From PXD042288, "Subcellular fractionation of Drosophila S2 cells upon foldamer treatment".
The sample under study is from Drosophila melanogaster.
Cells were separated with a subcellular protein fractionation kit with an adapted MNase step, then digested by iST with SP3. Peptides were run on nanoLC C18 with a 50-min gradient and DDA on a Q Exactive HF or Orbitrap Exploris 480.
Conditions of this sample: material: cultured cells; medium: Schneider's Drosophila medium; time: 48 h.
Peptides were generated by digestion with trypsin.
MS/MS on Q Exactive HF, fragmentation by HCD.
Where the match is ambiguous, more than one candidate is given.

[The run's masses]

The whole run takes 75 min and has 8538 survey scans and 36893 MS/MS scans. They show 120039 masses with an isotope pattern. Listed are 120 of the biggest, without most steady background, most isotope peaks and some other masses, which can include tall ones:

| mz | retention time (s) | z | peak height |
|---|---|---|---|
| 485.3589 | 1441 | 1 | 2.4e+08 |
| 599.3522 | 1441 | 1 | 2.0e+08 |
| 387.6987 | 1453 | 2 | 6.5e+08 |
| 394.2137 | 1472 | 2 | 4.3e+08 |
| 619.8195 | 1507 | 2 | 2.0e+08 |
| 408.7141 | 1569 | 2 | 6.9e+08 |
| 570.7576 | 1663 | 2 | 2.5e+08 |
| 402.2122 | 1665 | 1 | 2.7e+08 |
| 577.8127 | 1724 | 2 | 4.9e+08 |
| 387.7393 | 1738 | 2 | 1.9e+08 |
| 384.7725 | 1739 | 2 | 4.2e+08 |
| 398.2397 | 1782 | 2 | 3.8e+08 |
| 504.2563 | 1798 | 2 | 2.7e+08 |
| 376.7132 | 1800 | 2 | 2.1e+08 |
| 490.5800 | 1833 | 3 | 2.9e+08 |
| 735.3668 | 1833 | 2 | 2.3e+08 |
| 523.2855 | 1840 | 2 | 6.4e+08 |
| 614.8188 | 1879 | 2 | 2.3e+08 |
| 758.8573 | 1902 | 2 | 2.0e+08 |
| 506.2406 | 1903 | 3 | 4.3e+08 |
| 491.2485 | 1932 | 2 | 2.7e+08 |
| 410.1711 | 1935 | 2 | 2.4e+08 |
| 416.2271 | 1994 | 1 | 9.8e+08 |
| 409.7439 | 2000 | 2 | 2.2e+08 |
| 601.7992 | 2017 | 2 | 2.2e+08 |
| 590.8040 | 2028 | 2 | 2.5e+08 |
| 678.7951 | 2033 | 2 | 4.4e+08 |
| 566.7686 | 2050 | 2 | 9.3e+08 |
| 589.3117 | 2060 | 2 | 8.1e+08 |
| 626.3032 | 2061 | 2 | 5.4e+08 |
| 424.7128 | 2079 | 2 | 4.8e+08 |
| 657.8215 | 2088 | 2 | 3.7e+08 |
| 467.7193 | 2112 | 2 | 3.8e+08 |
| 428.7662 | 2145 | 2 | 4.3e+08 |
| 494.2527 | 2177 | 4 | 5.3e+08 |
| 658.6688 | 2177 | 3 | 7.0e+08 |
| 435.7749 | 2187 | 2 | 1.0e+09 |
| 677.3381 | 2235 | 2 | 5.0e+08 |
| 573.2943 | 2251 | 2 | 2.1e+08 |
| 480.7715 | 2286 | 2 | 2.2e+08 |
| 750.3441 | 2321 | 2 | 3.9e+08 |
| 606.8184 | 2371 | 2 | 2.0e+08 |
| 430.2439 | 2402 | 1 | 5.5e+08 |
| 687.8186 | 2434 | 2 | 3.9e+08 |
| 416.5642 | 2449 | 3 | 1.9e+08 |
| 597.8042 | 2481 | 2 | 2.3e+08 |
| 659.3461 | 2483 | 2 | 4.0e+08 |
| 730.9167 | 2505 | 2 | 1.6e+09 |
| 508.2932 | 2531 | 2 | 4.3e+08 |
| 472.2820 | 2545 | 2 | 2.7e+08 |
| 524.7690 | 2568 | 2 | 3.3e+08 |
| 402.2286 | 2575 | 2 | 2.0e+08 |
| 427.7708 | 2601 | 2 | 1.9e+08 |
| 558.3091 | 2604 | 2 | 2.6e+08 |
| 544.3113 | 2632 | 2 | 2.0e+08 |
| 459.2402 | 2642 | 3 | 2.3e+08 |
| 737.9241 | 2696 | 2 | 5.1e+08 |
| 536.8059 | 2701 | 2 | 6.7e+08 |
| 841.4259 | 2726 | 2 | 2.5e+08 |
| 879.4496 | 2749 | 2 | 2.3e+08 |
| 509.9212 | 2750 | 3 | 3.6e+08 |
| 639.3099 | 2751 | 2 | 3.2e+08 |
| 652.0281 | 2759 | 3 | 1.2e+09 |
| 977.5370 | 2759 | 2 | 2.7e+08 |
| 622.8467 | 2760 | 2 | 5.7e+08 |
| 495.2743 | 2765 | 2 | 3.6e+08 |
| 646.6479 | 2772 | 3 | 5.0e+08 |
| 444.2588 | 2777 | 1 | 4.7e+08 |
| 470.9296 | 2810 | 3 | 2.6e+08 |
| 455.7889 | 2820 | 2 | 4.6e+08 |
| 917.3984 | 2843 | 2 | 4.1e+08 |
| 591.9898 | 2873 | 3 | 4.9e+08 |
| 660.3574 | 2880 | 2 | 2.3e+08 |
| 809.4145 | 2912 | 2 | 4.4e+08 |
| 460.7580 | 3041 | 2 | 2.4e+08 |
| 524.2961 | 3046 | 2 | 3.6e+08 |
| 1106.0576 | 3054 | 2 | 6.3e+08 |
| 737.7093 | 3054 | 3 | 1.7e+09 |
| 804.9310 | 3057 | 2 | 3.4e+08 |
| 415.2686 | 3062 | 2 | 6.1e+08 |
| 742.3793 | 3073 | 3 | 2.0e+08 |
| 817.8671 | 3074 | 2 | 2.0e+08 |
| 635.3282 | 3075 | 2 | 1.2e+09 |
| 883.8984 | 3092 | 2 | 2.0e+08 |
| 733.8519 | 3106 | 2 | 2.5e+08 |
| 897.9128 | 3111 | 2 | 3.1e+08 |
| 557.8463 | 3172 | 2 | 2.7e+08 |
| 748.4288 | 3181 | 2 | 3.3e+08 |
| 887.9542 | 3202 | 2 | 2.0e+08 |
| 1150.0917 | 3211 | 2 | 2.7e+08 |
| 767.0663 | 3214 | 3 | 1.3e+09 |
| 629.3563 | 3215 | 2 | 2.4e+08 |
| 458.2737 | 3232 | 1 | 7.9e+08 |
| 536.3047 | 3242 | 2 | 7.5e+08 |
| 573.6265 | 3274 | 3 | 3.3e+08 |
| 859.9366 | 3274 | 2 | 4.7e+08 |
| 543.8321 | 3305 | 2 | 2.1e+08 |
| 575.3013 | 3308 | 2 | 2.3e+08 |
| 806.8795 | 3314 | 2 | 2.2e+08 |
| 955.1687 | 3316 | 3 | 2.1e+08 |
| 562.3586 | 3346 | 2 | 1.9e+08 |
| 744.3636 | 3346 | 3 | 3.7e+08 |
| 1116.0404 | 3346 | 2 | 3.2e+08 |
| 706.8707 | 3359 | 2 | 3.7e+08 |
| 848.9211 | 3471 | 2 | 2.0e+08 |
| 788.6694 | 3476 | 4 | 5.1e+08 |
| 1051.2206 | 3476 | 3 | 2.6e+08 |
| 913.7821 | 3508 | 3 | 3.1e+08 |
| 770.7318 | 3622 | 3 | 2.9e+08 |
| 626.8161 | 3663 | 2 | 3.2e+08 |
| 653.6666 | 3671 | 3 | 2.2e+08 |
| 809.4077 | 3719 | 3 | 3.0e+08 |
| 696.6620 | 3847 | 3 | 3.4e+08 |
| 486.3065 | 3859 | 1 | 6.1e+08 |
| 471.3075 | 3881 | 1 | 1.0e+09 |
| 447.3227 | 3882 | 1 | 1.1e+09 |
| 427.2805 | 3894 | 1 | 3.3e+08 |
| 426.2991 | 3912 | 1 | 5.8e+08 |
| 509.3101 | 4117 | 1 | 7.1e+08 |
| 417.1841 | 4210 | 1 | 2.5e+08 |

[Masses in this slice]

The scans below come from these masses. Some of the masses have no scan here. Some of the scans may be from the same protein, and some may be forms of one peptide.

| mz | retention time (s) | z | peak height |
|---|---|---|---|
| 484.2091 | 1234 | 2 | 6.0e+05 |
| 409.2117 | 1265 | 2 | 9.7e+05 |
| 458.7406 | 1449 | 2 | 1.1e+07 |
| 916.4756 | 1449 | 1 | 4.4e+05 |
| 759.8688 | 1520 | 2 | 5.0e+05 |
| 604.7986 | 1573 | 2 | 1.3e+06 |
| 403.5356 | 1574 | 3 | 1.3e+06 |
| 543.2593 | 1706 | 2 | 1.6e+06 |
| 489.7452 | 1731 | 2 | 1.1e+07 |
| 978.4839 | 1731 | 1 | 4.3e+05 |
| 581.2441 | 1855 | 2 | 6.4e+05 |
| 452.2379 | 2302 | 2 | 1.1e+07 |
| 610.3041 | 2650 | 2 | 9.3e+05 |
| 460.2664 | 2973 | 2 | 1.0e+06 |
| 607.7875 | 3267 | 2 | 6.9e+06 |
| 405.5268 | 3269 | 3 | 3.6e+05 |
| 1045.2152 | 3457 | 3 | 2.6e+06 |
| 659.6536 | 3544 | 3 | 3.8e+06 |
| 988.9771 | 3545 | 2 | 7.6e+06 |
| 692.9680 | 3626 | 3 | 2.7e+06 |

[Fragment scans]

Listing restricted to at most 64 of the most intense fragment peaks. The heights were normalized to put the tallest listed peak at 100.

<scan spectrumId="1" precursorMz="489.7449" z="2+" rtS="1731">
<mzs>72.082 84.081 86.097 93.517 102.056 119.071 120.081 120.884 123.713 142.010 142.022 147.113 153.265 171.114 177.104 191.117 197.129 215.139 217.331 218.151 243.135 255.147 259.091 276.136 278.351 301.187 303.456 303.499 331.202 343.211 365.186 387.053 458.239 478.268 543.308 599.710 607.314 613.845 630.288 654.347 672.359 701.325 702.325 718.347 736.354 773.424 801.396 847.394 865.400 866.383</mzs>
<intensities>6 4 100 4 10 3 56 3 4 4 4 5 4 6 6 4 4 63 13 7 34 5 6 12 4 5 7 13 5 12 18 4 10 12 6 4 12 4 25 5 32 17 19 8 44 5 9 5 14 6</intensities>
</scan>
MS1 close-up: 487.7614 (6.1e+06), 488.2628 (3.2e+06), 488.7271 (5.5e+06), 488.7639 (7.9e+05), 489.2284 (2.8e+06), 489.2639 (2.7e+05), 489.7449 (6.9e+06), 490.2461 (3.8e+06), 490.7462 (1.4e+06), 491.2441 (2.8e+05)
Putative IDs: {"LEEEIM[+15.9949]AK": 0.99}
From: Moesin/ezrin/radixin homolog 1 (Moe, P46150)
Peak annotations: 84.081: imm K-NH3; 86.097: imm L/I; 102.056: imm E; 147.113: y1+; 215.139: a2+; 218.151: y2+; 243.135: b2+; 259.091: EE internal; 301.187: y3-CH4SO+; 365.186: y3+; 478.268: y4+; 607.314: y5+; 672.359: y6-CH4SO+; 718.347: y6-H2O+; 736.354: y6+; 801.396: y7-CH4SO+; 847.394: y7-H2O+; 865.400: y7+

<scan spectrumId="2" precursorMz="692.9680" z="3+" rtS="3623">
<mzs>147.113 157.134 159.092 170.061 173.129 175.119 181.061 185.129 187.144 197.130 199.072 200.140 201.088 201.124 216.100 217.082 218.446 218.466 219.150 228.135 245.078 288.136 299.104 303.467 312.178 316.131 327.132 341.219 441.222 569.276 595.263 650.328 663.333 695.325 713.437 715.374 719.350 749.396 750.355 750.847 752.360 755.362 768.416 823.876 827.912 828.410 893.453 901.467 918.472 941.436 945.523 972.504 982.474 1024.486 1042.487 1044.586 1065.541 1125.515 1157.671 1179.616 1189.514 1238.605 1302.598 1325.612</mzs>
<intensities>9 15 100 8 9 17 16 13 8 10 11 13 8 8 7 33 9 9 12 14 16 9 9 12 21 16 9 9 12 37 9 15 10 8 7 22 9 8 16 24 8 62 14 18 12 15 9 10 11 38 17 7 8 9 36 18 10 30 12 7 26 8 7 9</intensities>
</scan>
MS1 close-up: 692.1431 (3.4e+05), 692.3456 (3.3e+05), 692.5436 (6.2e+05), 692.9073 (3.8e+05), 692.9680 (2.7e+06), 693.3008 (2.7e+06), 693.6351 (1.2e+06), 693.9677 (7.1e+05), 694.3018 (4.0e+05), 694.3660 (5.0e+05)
Putative IDs: {"DEWEQSIM[+15.9949]TWWQEHR": 0.99}
From: Moesin/ezrin/radixin homolog 1 (Moe, P46150)
Peak annotations: 159.092: imm W; 173.129: SI-CO internal; 175.119: y1+; 201.124: SI internal; 216.100: QS internal; 217.082: a2+; 245.078: b2+; 288.136: TW internal; 312.178: y2+; 316.131: EW internal; 441.222: y3+; 569.276: y4+; 595.263: y8++; 695.325: y10++; 750.355: y11-H2O++; 750.847: y11-NH3++; 755.362: y5+; 823.876: y12++; 941.436: y6+; 1024.486: y7-H2O+; 1042.487: y7+; 1189.514: y8+; 1238.605: y9-CH4SO+; 1302.598: y9+

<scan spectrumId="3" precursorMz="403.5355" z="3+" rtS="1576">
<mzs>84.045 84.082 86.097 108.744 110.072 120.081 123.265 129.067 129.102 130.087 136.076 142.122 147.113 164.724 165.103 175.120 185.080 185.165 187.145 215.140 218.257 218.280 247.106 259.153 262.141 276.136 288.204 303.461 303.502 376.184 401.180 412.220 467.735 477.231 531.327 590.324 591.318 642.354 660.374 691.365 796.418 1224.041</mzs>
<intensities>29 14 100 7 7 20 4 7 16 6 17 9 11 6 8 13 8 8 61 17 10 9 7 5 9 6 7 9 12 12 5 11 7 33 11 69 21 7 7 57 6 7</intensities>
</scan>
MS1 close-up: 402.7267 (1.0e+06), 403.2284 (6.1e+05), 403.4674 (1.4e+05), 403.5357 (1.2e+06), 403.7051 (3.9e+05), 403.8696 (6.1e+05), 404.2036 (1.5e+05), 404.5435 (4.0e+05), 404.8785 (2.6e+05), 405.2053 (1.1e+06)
Putative IDs: {"QQEYEDRLK": 0.99}
From: Moesin/ezrin/radixin homolog 1 (Moe, P46150)
Peak annotations: 84.045: imm E-H2O; 84.082: imm K-NH3; 86.097: imm L/I; 129.102: y1-H2O+; 130.087: y1-NH3+; 136.076: imm Y; 147.113: y1+; 401.180: EDR internal; 412.220: y6++; 467.735: y7-H2O++; 531.327: y4+; 642.354: y5-H2O+; 660.374: y5+

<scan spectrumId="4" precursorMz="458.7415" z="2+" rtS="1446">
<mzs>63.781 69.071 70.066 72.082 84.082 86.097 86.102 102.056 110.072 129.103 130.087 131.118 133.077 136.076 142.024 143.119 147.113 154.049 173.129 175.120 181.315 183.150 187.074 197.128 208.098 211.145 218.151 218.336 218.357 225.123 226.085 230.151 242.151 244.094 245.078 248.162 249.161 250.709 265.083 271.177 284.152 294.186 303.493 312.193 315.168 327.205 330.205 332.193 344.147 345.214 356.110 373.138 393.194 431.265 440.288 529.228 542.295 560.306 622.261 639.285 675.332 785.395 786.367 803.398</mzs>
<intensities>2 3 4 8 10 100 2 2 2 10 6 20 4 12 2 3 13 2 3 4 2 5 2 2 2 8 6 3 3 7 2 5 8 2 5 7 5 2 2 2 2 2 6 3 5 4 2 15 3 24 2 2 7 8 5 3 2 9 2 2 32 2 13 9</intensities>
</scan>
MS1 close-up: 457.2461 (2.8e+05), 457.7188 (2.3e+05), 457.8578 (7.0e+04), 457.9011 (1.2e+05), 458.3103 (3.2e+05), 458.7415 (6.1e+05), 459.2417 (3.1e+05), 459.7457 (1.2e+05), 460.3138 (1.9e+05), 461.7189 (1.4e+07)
Putative IDs: {"IQDEVNAK": 0.99}
From: Moesin/ezrin/radixin homolog 1 (Moe, P46150)
Peak annotations: 72.082: imm V; 84.082: imm K-NH3; 86.097: imm L/I; 102.056: imm E; 129.103: y1-H2O+; 130.087: y1-NH3+; 147.113: y1+; 218.151: y2+; 225.123: b2-NH3+; 242.151: b2+; 244.094: QD internal; 245.078: DE internal; 315.168: y3-NH3+; 332.193: y3+; 344.147: DEV internal; 373.138: QDE internal; 393.194: y7-H2O++; 431.265: y4+; 542.295: y5-H2O+; 560.306: y5+; 675.332: y6+; 786.367: y7-NH3+; 803.398: y7+

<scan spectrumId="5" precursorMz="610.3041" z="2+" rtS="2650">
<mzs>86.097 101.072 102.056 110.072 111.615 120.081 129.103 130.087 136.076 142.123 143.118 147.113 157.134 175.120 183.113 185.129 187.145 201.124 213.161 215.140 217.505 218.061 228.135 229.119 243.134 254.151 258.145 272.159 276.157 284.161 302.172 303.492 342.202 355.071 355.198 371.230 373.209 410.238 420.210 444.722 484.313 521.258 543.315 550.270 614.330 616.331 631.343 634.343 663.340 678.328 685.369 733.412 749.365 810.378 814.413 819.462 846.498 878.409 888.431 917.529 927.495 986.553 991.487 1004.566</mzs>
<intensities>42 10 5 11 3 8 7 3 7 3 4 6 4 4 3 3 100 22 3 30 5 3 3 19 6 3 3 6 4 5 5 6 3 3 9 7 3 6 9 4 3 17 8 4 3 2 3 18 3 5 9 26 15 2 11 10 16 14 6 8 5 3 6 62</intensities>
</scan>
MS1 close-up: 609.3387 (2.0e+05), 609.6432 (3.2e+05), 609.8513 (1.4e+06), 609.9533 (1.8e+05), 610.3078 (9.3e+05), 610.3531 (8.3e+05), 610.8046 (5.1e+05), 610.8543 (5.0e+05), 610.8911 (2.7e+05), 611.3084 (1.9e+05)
Putative IDs: {"DLLEAQDM[+15.9949]IR": 0.99}
From: Moesin/ezrin/radixin homolog 1 (Moe, P46150)
Peak annotations: 86.097: imm L/I; 101.072: imm Q; 102.056: imm E; 175.120: y1+; 201.124: a2+; 229.119: b2+; 342.202: b3+; 550.270: y4+; 614.330: y5-CH4SO+; 678.328: y5+; 685.369: y6-CH4SO+; 749.365: y6+; 814.413: y7-CH4SO+; 878.409: y7+; 927.495: y8-CH4SO+; 991.487: y8+
Likely interfering peptide: TISAIVLTGSEK/2 at m/z 609.85, with 147.113: y1+; 215.140: b2+; 276.157: y2+; 302.172: b3+; 373.209: b4+; 420.210: y4+; 521.258: y5+; 634.343: y6+; 733.412: y7+; 846.498: y8+; 917.529: y9+; 1004.566: y10+

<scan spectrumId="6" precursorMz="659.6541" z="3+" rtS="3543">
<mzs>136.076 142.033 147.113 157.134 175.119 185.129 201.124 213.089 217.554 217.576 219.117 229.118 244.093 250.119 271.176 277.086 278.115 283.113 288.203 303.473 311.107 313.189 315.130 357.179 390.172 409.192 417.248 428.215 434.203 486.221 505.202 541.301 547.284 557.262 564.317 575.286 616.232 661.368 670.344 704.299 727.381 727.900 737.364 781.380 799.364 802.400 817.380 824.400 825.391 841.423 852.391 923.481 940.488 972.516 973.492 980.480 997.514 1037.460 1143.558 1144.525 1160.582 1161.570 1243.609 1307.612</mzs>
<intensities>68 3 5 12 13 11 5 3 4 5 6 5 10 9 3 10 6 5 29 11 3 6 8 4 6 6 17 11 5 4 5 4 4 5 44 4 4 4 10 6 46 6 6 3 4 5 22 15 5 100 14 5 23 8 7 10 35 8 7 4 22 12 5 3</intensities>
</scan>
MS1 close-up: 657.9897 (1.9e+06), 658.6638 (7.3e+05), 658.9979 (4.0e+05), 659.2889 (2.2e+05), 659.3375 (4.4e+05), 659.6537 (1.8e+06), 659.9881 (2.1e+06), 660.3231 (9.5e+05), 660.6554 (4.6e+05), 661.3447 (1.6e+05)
Putative IDs: {"IAQDLEM[+15.9949]YGVNYFEIR": 0.99}
From: Moesin/ezrin/radixin homolog 1 (Moe, P46150)
Peak annotations: 136.076: imm Y; 157.134: a2+; 175.119: y1+; 185.129: b2+; 201.124: DL-CO internal; 229.118: DL internal; 244.093: QD internal; 250.119: NY-CO internal; 271.176: y2-NH3+; 277.086: EM[+15.9949] internal; 278.115: NY internal; 283.113: M[+15.9949]Y-CO internal; 288.203: y2+; 311.107: M[+15.9949]Y internal; 313.189: b3+; 315.130: AQD internal; 357.179: QDL internal; 390.172: LEM[+15.9949] internal; 417.248: y3+; 428.215: b4+; 434.203: YGVN internal; 486.221: QDLE internal; 505.202: DLEM[+15.9949] internal; 541.301: b5+; 547.284: y4-NH3+; 564.317: y4+; 670.344: b6+; 727.381: y5+; 799.364: b7-H2O+; 817.380: b7+; 824.400: y6-NH3+; 841.423: y6+; 940.488: y7+; 980.480: y8-NH3+; 997.514: y8+; 1037.460: b9+; 1143.558: y9-NH3+; 1160.582: y9+; 1243.609: y10-CH4SO+; 1307.612: y10+

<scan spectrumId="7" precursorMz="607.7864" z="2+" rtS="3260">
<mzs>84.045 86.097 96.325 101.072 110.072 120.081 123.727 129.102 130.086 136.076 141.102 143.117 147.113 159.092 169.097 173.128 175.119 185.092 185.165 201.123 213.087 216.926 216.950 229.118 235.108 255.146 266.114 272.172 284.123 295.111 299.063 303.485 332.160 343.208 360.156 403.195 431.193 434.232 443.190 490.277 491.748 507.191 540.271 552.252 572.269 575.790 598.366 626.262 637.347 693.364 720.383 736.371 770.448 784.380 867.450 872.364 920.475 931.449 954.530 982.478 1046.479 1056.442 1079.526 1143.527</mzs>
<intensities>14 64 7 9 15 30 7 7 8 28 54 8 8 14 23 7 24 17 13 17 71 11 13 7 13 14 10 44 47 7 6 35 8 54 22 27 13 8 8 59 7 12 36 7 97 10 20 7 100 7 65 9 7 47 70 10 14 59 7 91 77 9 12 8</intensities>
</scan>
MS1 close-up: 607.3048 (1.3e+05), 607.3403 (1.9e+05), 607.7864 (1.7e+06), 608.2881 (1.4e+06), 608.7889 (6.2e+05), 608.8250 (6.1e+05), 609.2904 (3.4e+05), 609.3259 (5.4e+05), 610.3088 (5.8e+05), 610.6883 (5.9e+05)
Putative IDs: {"APDFM[+15.9949]FFAPR": 0.99}
From: Moesin/ezrin/radixin homolog 1 (Moe, P46150)
Peak annotations: 120.081: imm F; 141.102: a2+; 169.097: b2+; 175.119: y1+; 185.092: PD-CO internal; 213.087: PD internal; 255.146: y2-NH3+; 266.114: b3-H2O+; 272.172: y2+; 284.123: b3+; 295.111: FM[+15.9949] internal; 343.208: y3+; 360.156: PDF internal; 403.195: a4+; 431.193: b4+; 490.277: y4+; 507.191: PDFM[+15.9949] internal; 540.271: y9-CH4SO++; 572.269: y9++; 575.790: precursor-CH4SO++; 637.347: y5+; 720.383: y6-CH4SO+; 784.380: y6+; 867.450: y7-CH4SO+; 872.364: b7+; 931.449: y7+; 982.478: y8-CH4SO+; 1046.479: y8+; 1079.526: y9-CH4SO+; 1143.527: y9+

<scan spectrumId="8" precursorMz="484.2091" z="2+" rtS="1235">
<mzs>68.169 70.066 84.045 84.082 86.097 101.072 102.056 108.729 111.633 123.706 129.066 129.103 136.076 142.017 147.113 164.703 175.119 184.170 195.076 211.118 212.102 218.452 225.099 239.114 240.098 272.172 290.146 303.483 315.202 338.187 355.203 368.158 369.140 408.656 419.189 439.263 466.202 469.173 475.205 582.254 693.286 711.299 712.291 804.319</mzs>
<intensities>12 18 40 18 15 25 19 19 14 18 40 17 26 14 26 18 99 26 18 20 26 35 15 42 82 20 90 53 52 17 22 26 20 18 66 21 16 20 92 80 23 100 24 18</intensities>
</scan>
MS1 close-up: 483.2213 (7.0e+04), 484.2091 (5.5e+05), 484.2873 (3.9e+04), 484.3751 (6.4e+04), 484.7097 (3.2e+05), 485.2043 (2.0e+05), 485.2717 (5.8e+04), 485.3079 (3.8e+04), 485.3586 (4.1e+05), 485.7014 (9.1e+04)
Putative IDs: {"QQEYEDR": 0.99}
From: Moesin/ezrin/radixin homolog 1 (Moe, P46150)
Peak annotations: 84.045: imm E-H2O; 101.072: a1+; 102.056: imm E; 136.076: imm Y; 175.119: y1+; 239.114: b2-H2O+; 240.098: b2-NH3+; 290.146: y2+; 368.158: b3-H2O+; 369.140: b3-NH3+; 419.189: y3+; 475.205: precursor-H2O++; 582.254: y4+; 693.286: y5-H2O+; 711.299: y5+

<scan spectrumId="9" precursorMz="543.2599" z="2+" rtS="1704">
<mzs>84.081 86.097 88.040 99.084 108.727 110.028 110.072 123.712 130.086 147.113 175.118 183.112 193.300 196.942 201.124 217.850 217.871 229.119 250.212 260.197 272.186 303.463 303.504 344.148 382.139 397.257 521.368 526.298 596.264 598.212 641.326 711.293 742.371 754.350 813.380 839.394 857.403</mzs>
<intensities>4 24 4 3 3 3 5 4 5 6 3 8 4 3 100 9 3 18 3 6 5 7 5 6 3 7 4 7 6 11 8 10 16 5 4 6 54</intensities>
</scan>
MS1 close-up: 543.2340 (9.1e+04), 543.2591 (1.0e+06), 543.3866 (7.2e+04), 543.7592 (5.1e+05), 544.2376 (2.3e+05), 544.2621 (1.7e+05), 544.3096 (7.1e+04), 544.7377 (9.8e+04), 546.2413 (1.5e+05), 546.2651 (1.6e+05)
Putative IDs: {"DLDTDEHIK": 0.99}
From: Moesin/ezrin/radixin homolog 1 (Moe, P46150)
Peak annotations: 84.081: imm K-NH3; 86.097: imm L/I; 88.040: a1+; 110.072: imm H; 130.086: y1-NH3+; 147.113: y1+; 201.124: a2+; 229.119: b2+; 260.197: y2+; 344.148: b3+; 382.139: DEH internal; 397.257: y3+; 526.298: y4+; 641.326: y5+; 742.371: y6+; 839.394: y7-H2O+; 857.403: y7+

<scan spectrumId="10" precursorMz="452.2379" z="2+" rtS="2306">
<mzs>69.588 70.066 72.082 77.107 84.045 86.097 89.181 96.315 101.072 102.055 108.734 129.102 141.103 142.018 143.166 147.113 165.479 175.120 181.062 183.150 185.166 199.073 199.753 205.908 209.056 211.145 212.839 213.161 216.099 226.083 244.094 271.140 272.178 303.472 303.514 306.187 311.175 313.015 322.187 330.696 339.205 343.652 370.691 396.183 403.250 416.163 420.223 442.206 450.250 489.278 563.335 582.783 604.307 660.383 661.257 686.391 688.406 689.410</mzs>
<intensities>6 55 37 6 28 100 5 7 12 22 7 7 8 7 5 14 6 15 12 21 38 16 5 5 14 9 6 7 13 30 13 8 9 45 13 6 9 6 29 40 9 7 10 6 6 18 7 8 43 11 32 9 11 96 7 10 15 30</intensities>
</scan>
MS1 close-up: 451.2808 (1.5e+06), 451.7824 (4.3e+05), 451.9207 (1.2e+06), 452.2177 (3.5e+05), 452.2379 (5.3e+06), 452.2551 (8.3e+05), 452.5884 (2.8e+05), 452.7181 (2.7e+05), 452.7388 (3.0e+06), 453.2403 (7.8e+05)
Putative IDs: {"ENPLQFR": 0.98}
From: Moesin/ezrin/radixin homolog 1 (Moe, P46150)
Peak annotations: 70.066: imm P; 84.045: imm E-H2O; 86.097: imm L/I; 101.072: imm Q; 102.055: a1+; 175.120: y1+; 183.150: PL-CO internal; 211.145: PL internal; 216.099: a2+; 226.083: b2-H2O+; 244.094: b2+; 322.187: y2+; 330.696: y5++; 339.205: PLQ internal; 450.250: y3+; 563.335: y4+; 660.383: y5+

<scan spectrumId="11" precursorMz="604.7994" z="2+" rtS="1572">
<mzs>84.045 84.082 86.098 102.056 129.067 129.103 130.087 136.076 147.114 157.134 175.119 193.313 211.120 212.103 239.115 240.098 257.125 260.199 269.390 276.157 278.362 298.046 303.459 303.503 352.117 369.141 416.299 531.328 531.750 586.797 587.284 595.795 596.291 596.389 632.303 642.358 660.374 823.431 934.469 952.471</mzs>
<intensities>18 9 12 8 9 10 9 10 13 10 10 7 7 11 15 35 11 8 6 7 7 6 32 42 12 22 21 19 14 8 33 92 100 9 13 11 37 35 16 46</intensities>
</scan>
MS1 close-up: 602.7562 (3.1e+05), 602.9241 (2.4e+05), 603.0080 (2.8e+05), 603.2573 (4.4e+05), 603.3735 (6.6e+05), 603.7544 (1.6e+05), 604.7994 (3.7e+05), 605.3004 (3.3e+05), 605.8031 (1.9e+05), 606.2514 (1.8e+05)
Same neutral mass as scan 3, at another charge and at about the same time. The peaks in common include that scan's y1+, y4+ and y5+.
Putative IDs: {"QQEYEDRLK": 0.99}
From: Moesin/ezrin/radixin homolog 1 (Moe, P46150)
Peak annotations: 84.045: imm E-H2O; 84.082: imm K-NH3; 86.098: imm L/I; 102.056: imm E; 129.103: y1-H2O+; 130.087: y1-NH3+; 136.076: imm Y; 147.114: y1+; 239.115: b2-H2O+; 240.098: b2-NH3+; 257.125: b2+; 260.199: y2+; 369.141: b3-NH3+; 416.299: y3+; 531.328: y4+; 531.750: b8++; 595.795: precursor-H2O++; 596.291: precursor-NH3++; 642.358: y5-H2O+; 660.374: y5+; 823.431: y6+; 934.469: y7-H2O+; 952.471: y7+

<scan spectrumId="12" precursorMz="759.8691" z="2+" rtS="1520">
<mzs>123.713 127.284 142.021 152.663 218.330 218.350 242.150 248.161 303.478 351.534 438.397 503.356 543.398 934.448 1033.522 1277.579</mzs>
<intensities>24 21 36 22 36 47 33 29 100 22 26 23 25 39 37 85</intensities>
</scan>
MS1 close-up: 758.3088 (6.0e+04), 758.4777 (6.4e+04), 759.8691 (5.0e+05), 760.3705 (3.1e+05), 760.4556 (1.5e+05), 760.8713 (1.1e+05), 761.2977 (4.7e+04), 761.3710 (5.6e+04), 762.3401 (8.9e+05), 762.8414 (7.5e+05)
Relative to scan 4, this peptide measures about 602.26 Da heavier. Shared peaks include scan 4's b2+. Shifted by that mass: that scan's y3+ to 934.448 (y8+ here), y4+ to 1033.522 (y9+ here), y6+ to 1277.579 (y11+ here).
Putative IDs: {"IQDEVNAKDEETK": 0.90}
From: Moesin/ezrin/radixin homolog 1 (Moe, P46150)
Peak annotations: 242.150: b2+; 248.161: y2+; 934.448: y8+; 1033.522: y9+; 1277.579: y11+

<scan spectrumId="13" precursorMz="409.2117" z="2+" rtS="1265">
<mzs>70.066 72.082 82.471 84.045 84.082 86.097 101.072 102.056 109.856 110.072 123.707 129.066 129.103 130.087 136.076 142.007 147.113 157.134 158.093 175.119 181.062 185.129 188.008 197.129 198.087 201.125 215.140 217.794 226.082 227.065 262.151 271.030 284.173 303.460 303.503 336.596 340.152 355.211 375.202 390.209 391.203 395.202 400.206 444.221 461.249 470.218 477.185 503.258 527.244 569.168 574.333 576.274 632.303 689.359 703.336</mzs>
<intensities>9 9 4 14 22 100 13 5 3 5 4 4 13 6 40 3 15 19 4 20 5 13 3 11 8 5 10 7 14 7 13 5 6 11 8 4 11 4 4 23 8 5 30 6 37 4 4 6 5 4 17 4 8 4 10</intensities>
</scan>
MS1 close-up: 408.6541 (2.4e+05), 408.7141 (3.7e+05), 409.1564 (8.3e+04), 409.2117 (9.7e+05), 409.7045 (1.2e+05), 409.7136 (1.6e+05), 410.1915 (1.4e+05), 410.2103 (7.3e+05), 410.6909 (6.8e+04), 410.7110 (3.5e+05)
Putative IDs: {"QDLAQSR": 0.99}
From: Moesin/ezrin/radixin homolog 1 (Moe, P46150)
Peak annotations: 84.045: imm Q-NH3; 86.097: imm L/I; 101.072: a1+; 157.134: LA-CO internal; 158.093: y1-NH3+; 175.119: y1+; 185.129: LA internal; 226.082: b2-H2O+; 227.065: b2-NH3+; 262.151: y2+; 340.152: b3-NH3+; 390.209: y3+; 400.206: precursor-H2O++; 444.221: y4-NH3+; 461.249: y4+; 574.333: y5+; 689.359: y6+

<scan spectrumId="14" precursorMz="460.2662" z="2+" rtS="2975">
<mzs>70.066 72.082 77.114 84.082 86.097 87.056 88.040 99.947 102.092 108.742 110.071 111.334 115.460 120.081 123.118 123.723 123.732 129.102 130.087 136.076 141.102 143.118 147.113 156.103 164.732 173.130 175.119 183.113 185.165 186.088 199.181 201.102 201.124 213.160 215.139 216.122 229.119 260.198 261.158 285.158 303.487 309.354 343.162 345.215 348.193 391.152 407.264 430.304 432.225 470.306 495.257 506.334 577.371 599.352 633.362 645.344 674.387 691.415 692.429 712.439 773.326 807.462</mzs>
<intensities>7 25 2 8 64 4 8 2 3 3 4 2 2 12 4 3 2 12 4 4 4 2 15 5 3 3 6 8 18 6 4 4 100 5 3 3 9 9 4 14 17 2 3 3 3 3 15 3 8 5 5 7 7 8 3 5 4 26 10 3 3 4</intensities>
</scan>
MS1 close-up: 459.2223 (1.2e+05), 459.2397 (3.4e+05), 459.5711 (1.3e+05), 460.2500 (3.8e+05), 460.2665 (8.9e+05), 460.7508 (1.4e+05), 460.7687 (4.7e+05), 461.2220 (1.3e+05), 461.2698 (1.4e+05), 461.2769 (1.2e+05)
Putative IDs: {"DINAVFLK": 0.99}
From: LD45906p (temp, Q9W501)
Peak annotations: 72.082: imm V; 84.082: imm K-NH3; 86.097: imm L/I; 87.056: imm N; 88.040: a1+; 120.081: imm F; 129.102: y1-H2O+; 130.087: y1-NH3+; 147.113: y1+; 186.088: NA internal; 201.124: a2+; 229.119: b2+; 260.198: y2+; 285.158: NAV internal; 343.162: b3+; 407.264: y3+; 432.225: NAVF internal; 495.257: b5-H2O+; 506.334: y4+; 577.371: y5+; 674.387: y6-NH3+; 691.415: y6+

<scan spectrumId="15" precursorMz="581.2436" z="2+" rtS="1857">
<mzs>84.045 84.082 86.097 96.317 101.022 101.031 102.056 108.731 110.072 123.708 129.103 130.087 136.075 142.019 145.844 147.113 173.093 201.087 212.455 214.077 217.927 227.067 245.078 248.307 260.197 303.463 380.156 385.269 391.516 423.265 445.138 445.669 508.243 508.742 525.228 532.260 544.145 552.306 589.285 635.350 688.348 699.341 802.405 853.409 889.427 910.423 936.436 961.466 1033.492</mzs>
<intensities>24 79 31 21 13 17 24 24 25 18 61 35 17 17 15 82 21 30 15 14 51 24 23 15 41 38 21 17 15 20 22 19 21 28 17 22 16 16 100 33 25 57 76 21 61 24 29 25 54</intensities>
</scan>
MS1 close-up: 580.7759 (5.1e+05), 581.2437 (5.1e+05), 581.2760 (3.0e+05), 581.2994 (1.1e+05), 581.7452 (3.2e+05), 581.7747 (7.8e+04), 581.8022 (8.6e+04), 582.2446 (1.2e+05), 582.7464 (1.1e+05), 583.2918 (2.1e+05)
Putative IDs: {"EDAM[+15.9949]M[+15.9949]EYLK": 0.99}
From: Moesin/ezrin/radixin homolog 1 (Moe, P46150)
Peak annotations: 84.045: imm E-H2O; 84.082: imm K-NH3; 86.097: imm L/I; 102.056: a1+; 129.103: y1-H2O+; 130.087: y1-NH3+; 136.075: imm Y; 147.113: y1+; 227.067: b2-H2O+; 245.078: b2+; 260.197: y2+; 423.265: y3+; 445.138: b4-H2O+; 552.306: y4+; 699.341: y5+

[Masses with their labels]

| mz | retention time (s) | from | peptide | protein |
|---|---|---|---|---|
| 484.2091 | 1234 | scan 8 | QQEYEDR | Moe |
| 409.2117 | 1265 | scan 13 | QDLAQSR | Moe |
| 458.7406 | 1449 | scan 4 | IQDEVNAK | Moe |
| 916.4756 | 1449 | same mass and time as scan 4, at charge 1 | IQDEVNAK | Moe |
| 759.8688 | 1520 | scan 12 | IQDEVNAKDEETK | Moe |
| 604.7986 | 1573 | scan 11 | QQEYEDRLK | Moe |
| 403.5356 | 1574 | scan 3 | QQEYEDRLK | Moe |
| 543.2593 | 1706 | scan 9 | DLDTDEHIK | Moe |
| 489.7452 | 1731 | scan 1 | LEEEIM[+15.9949]AK | Moe |
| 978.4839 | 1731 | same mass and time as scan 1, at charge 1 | LEEEIM[+15.9949]AK | Moe |
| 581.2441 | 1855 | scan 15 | EDAM[+15.9949]M[+15.9949]EYLK | Moe |
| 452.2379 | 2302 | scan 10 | ENPLQFR | Moe |
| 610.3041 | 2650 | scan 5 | DLLEAQDM[+15.9949]IR | Moe |
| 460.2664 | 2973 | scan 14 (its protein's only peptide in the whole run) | DINAVFLK | temp (rests on one peptide) |
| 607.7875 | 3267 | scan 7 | APDFM[+15.9949]FFAPR | Moe |
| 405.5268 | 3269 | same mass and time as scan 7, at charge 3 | APDFM[+15.9949]FFAPR | Moe |
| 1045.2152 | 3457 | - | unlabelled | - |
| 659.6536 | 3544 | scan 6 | IAQDLEM[+15.9949]YGVNYFEIR | Moe |
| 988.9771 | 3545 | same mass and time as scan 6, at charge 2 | IAQDLEM[+15.9949]YGVNYFEIR | Moe |
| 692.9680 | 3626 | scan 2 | DEWEQSIM[+15.9949]TWWQEHR | Moe |

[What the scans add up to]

- Scans 1, 2, 3, 4, 5, 6, 7, 8, 9, 10, 11, 12, 13 and 15: 13 peptides of Moesin/ezrin/radixin homolog 1 (Moe, P46150). These scans cover residues 74-80, 167-181, 186-210, 265-274, 338-346, 358-367, 411-418, 425-437, 495-503 and 528-534 of its 578 residues.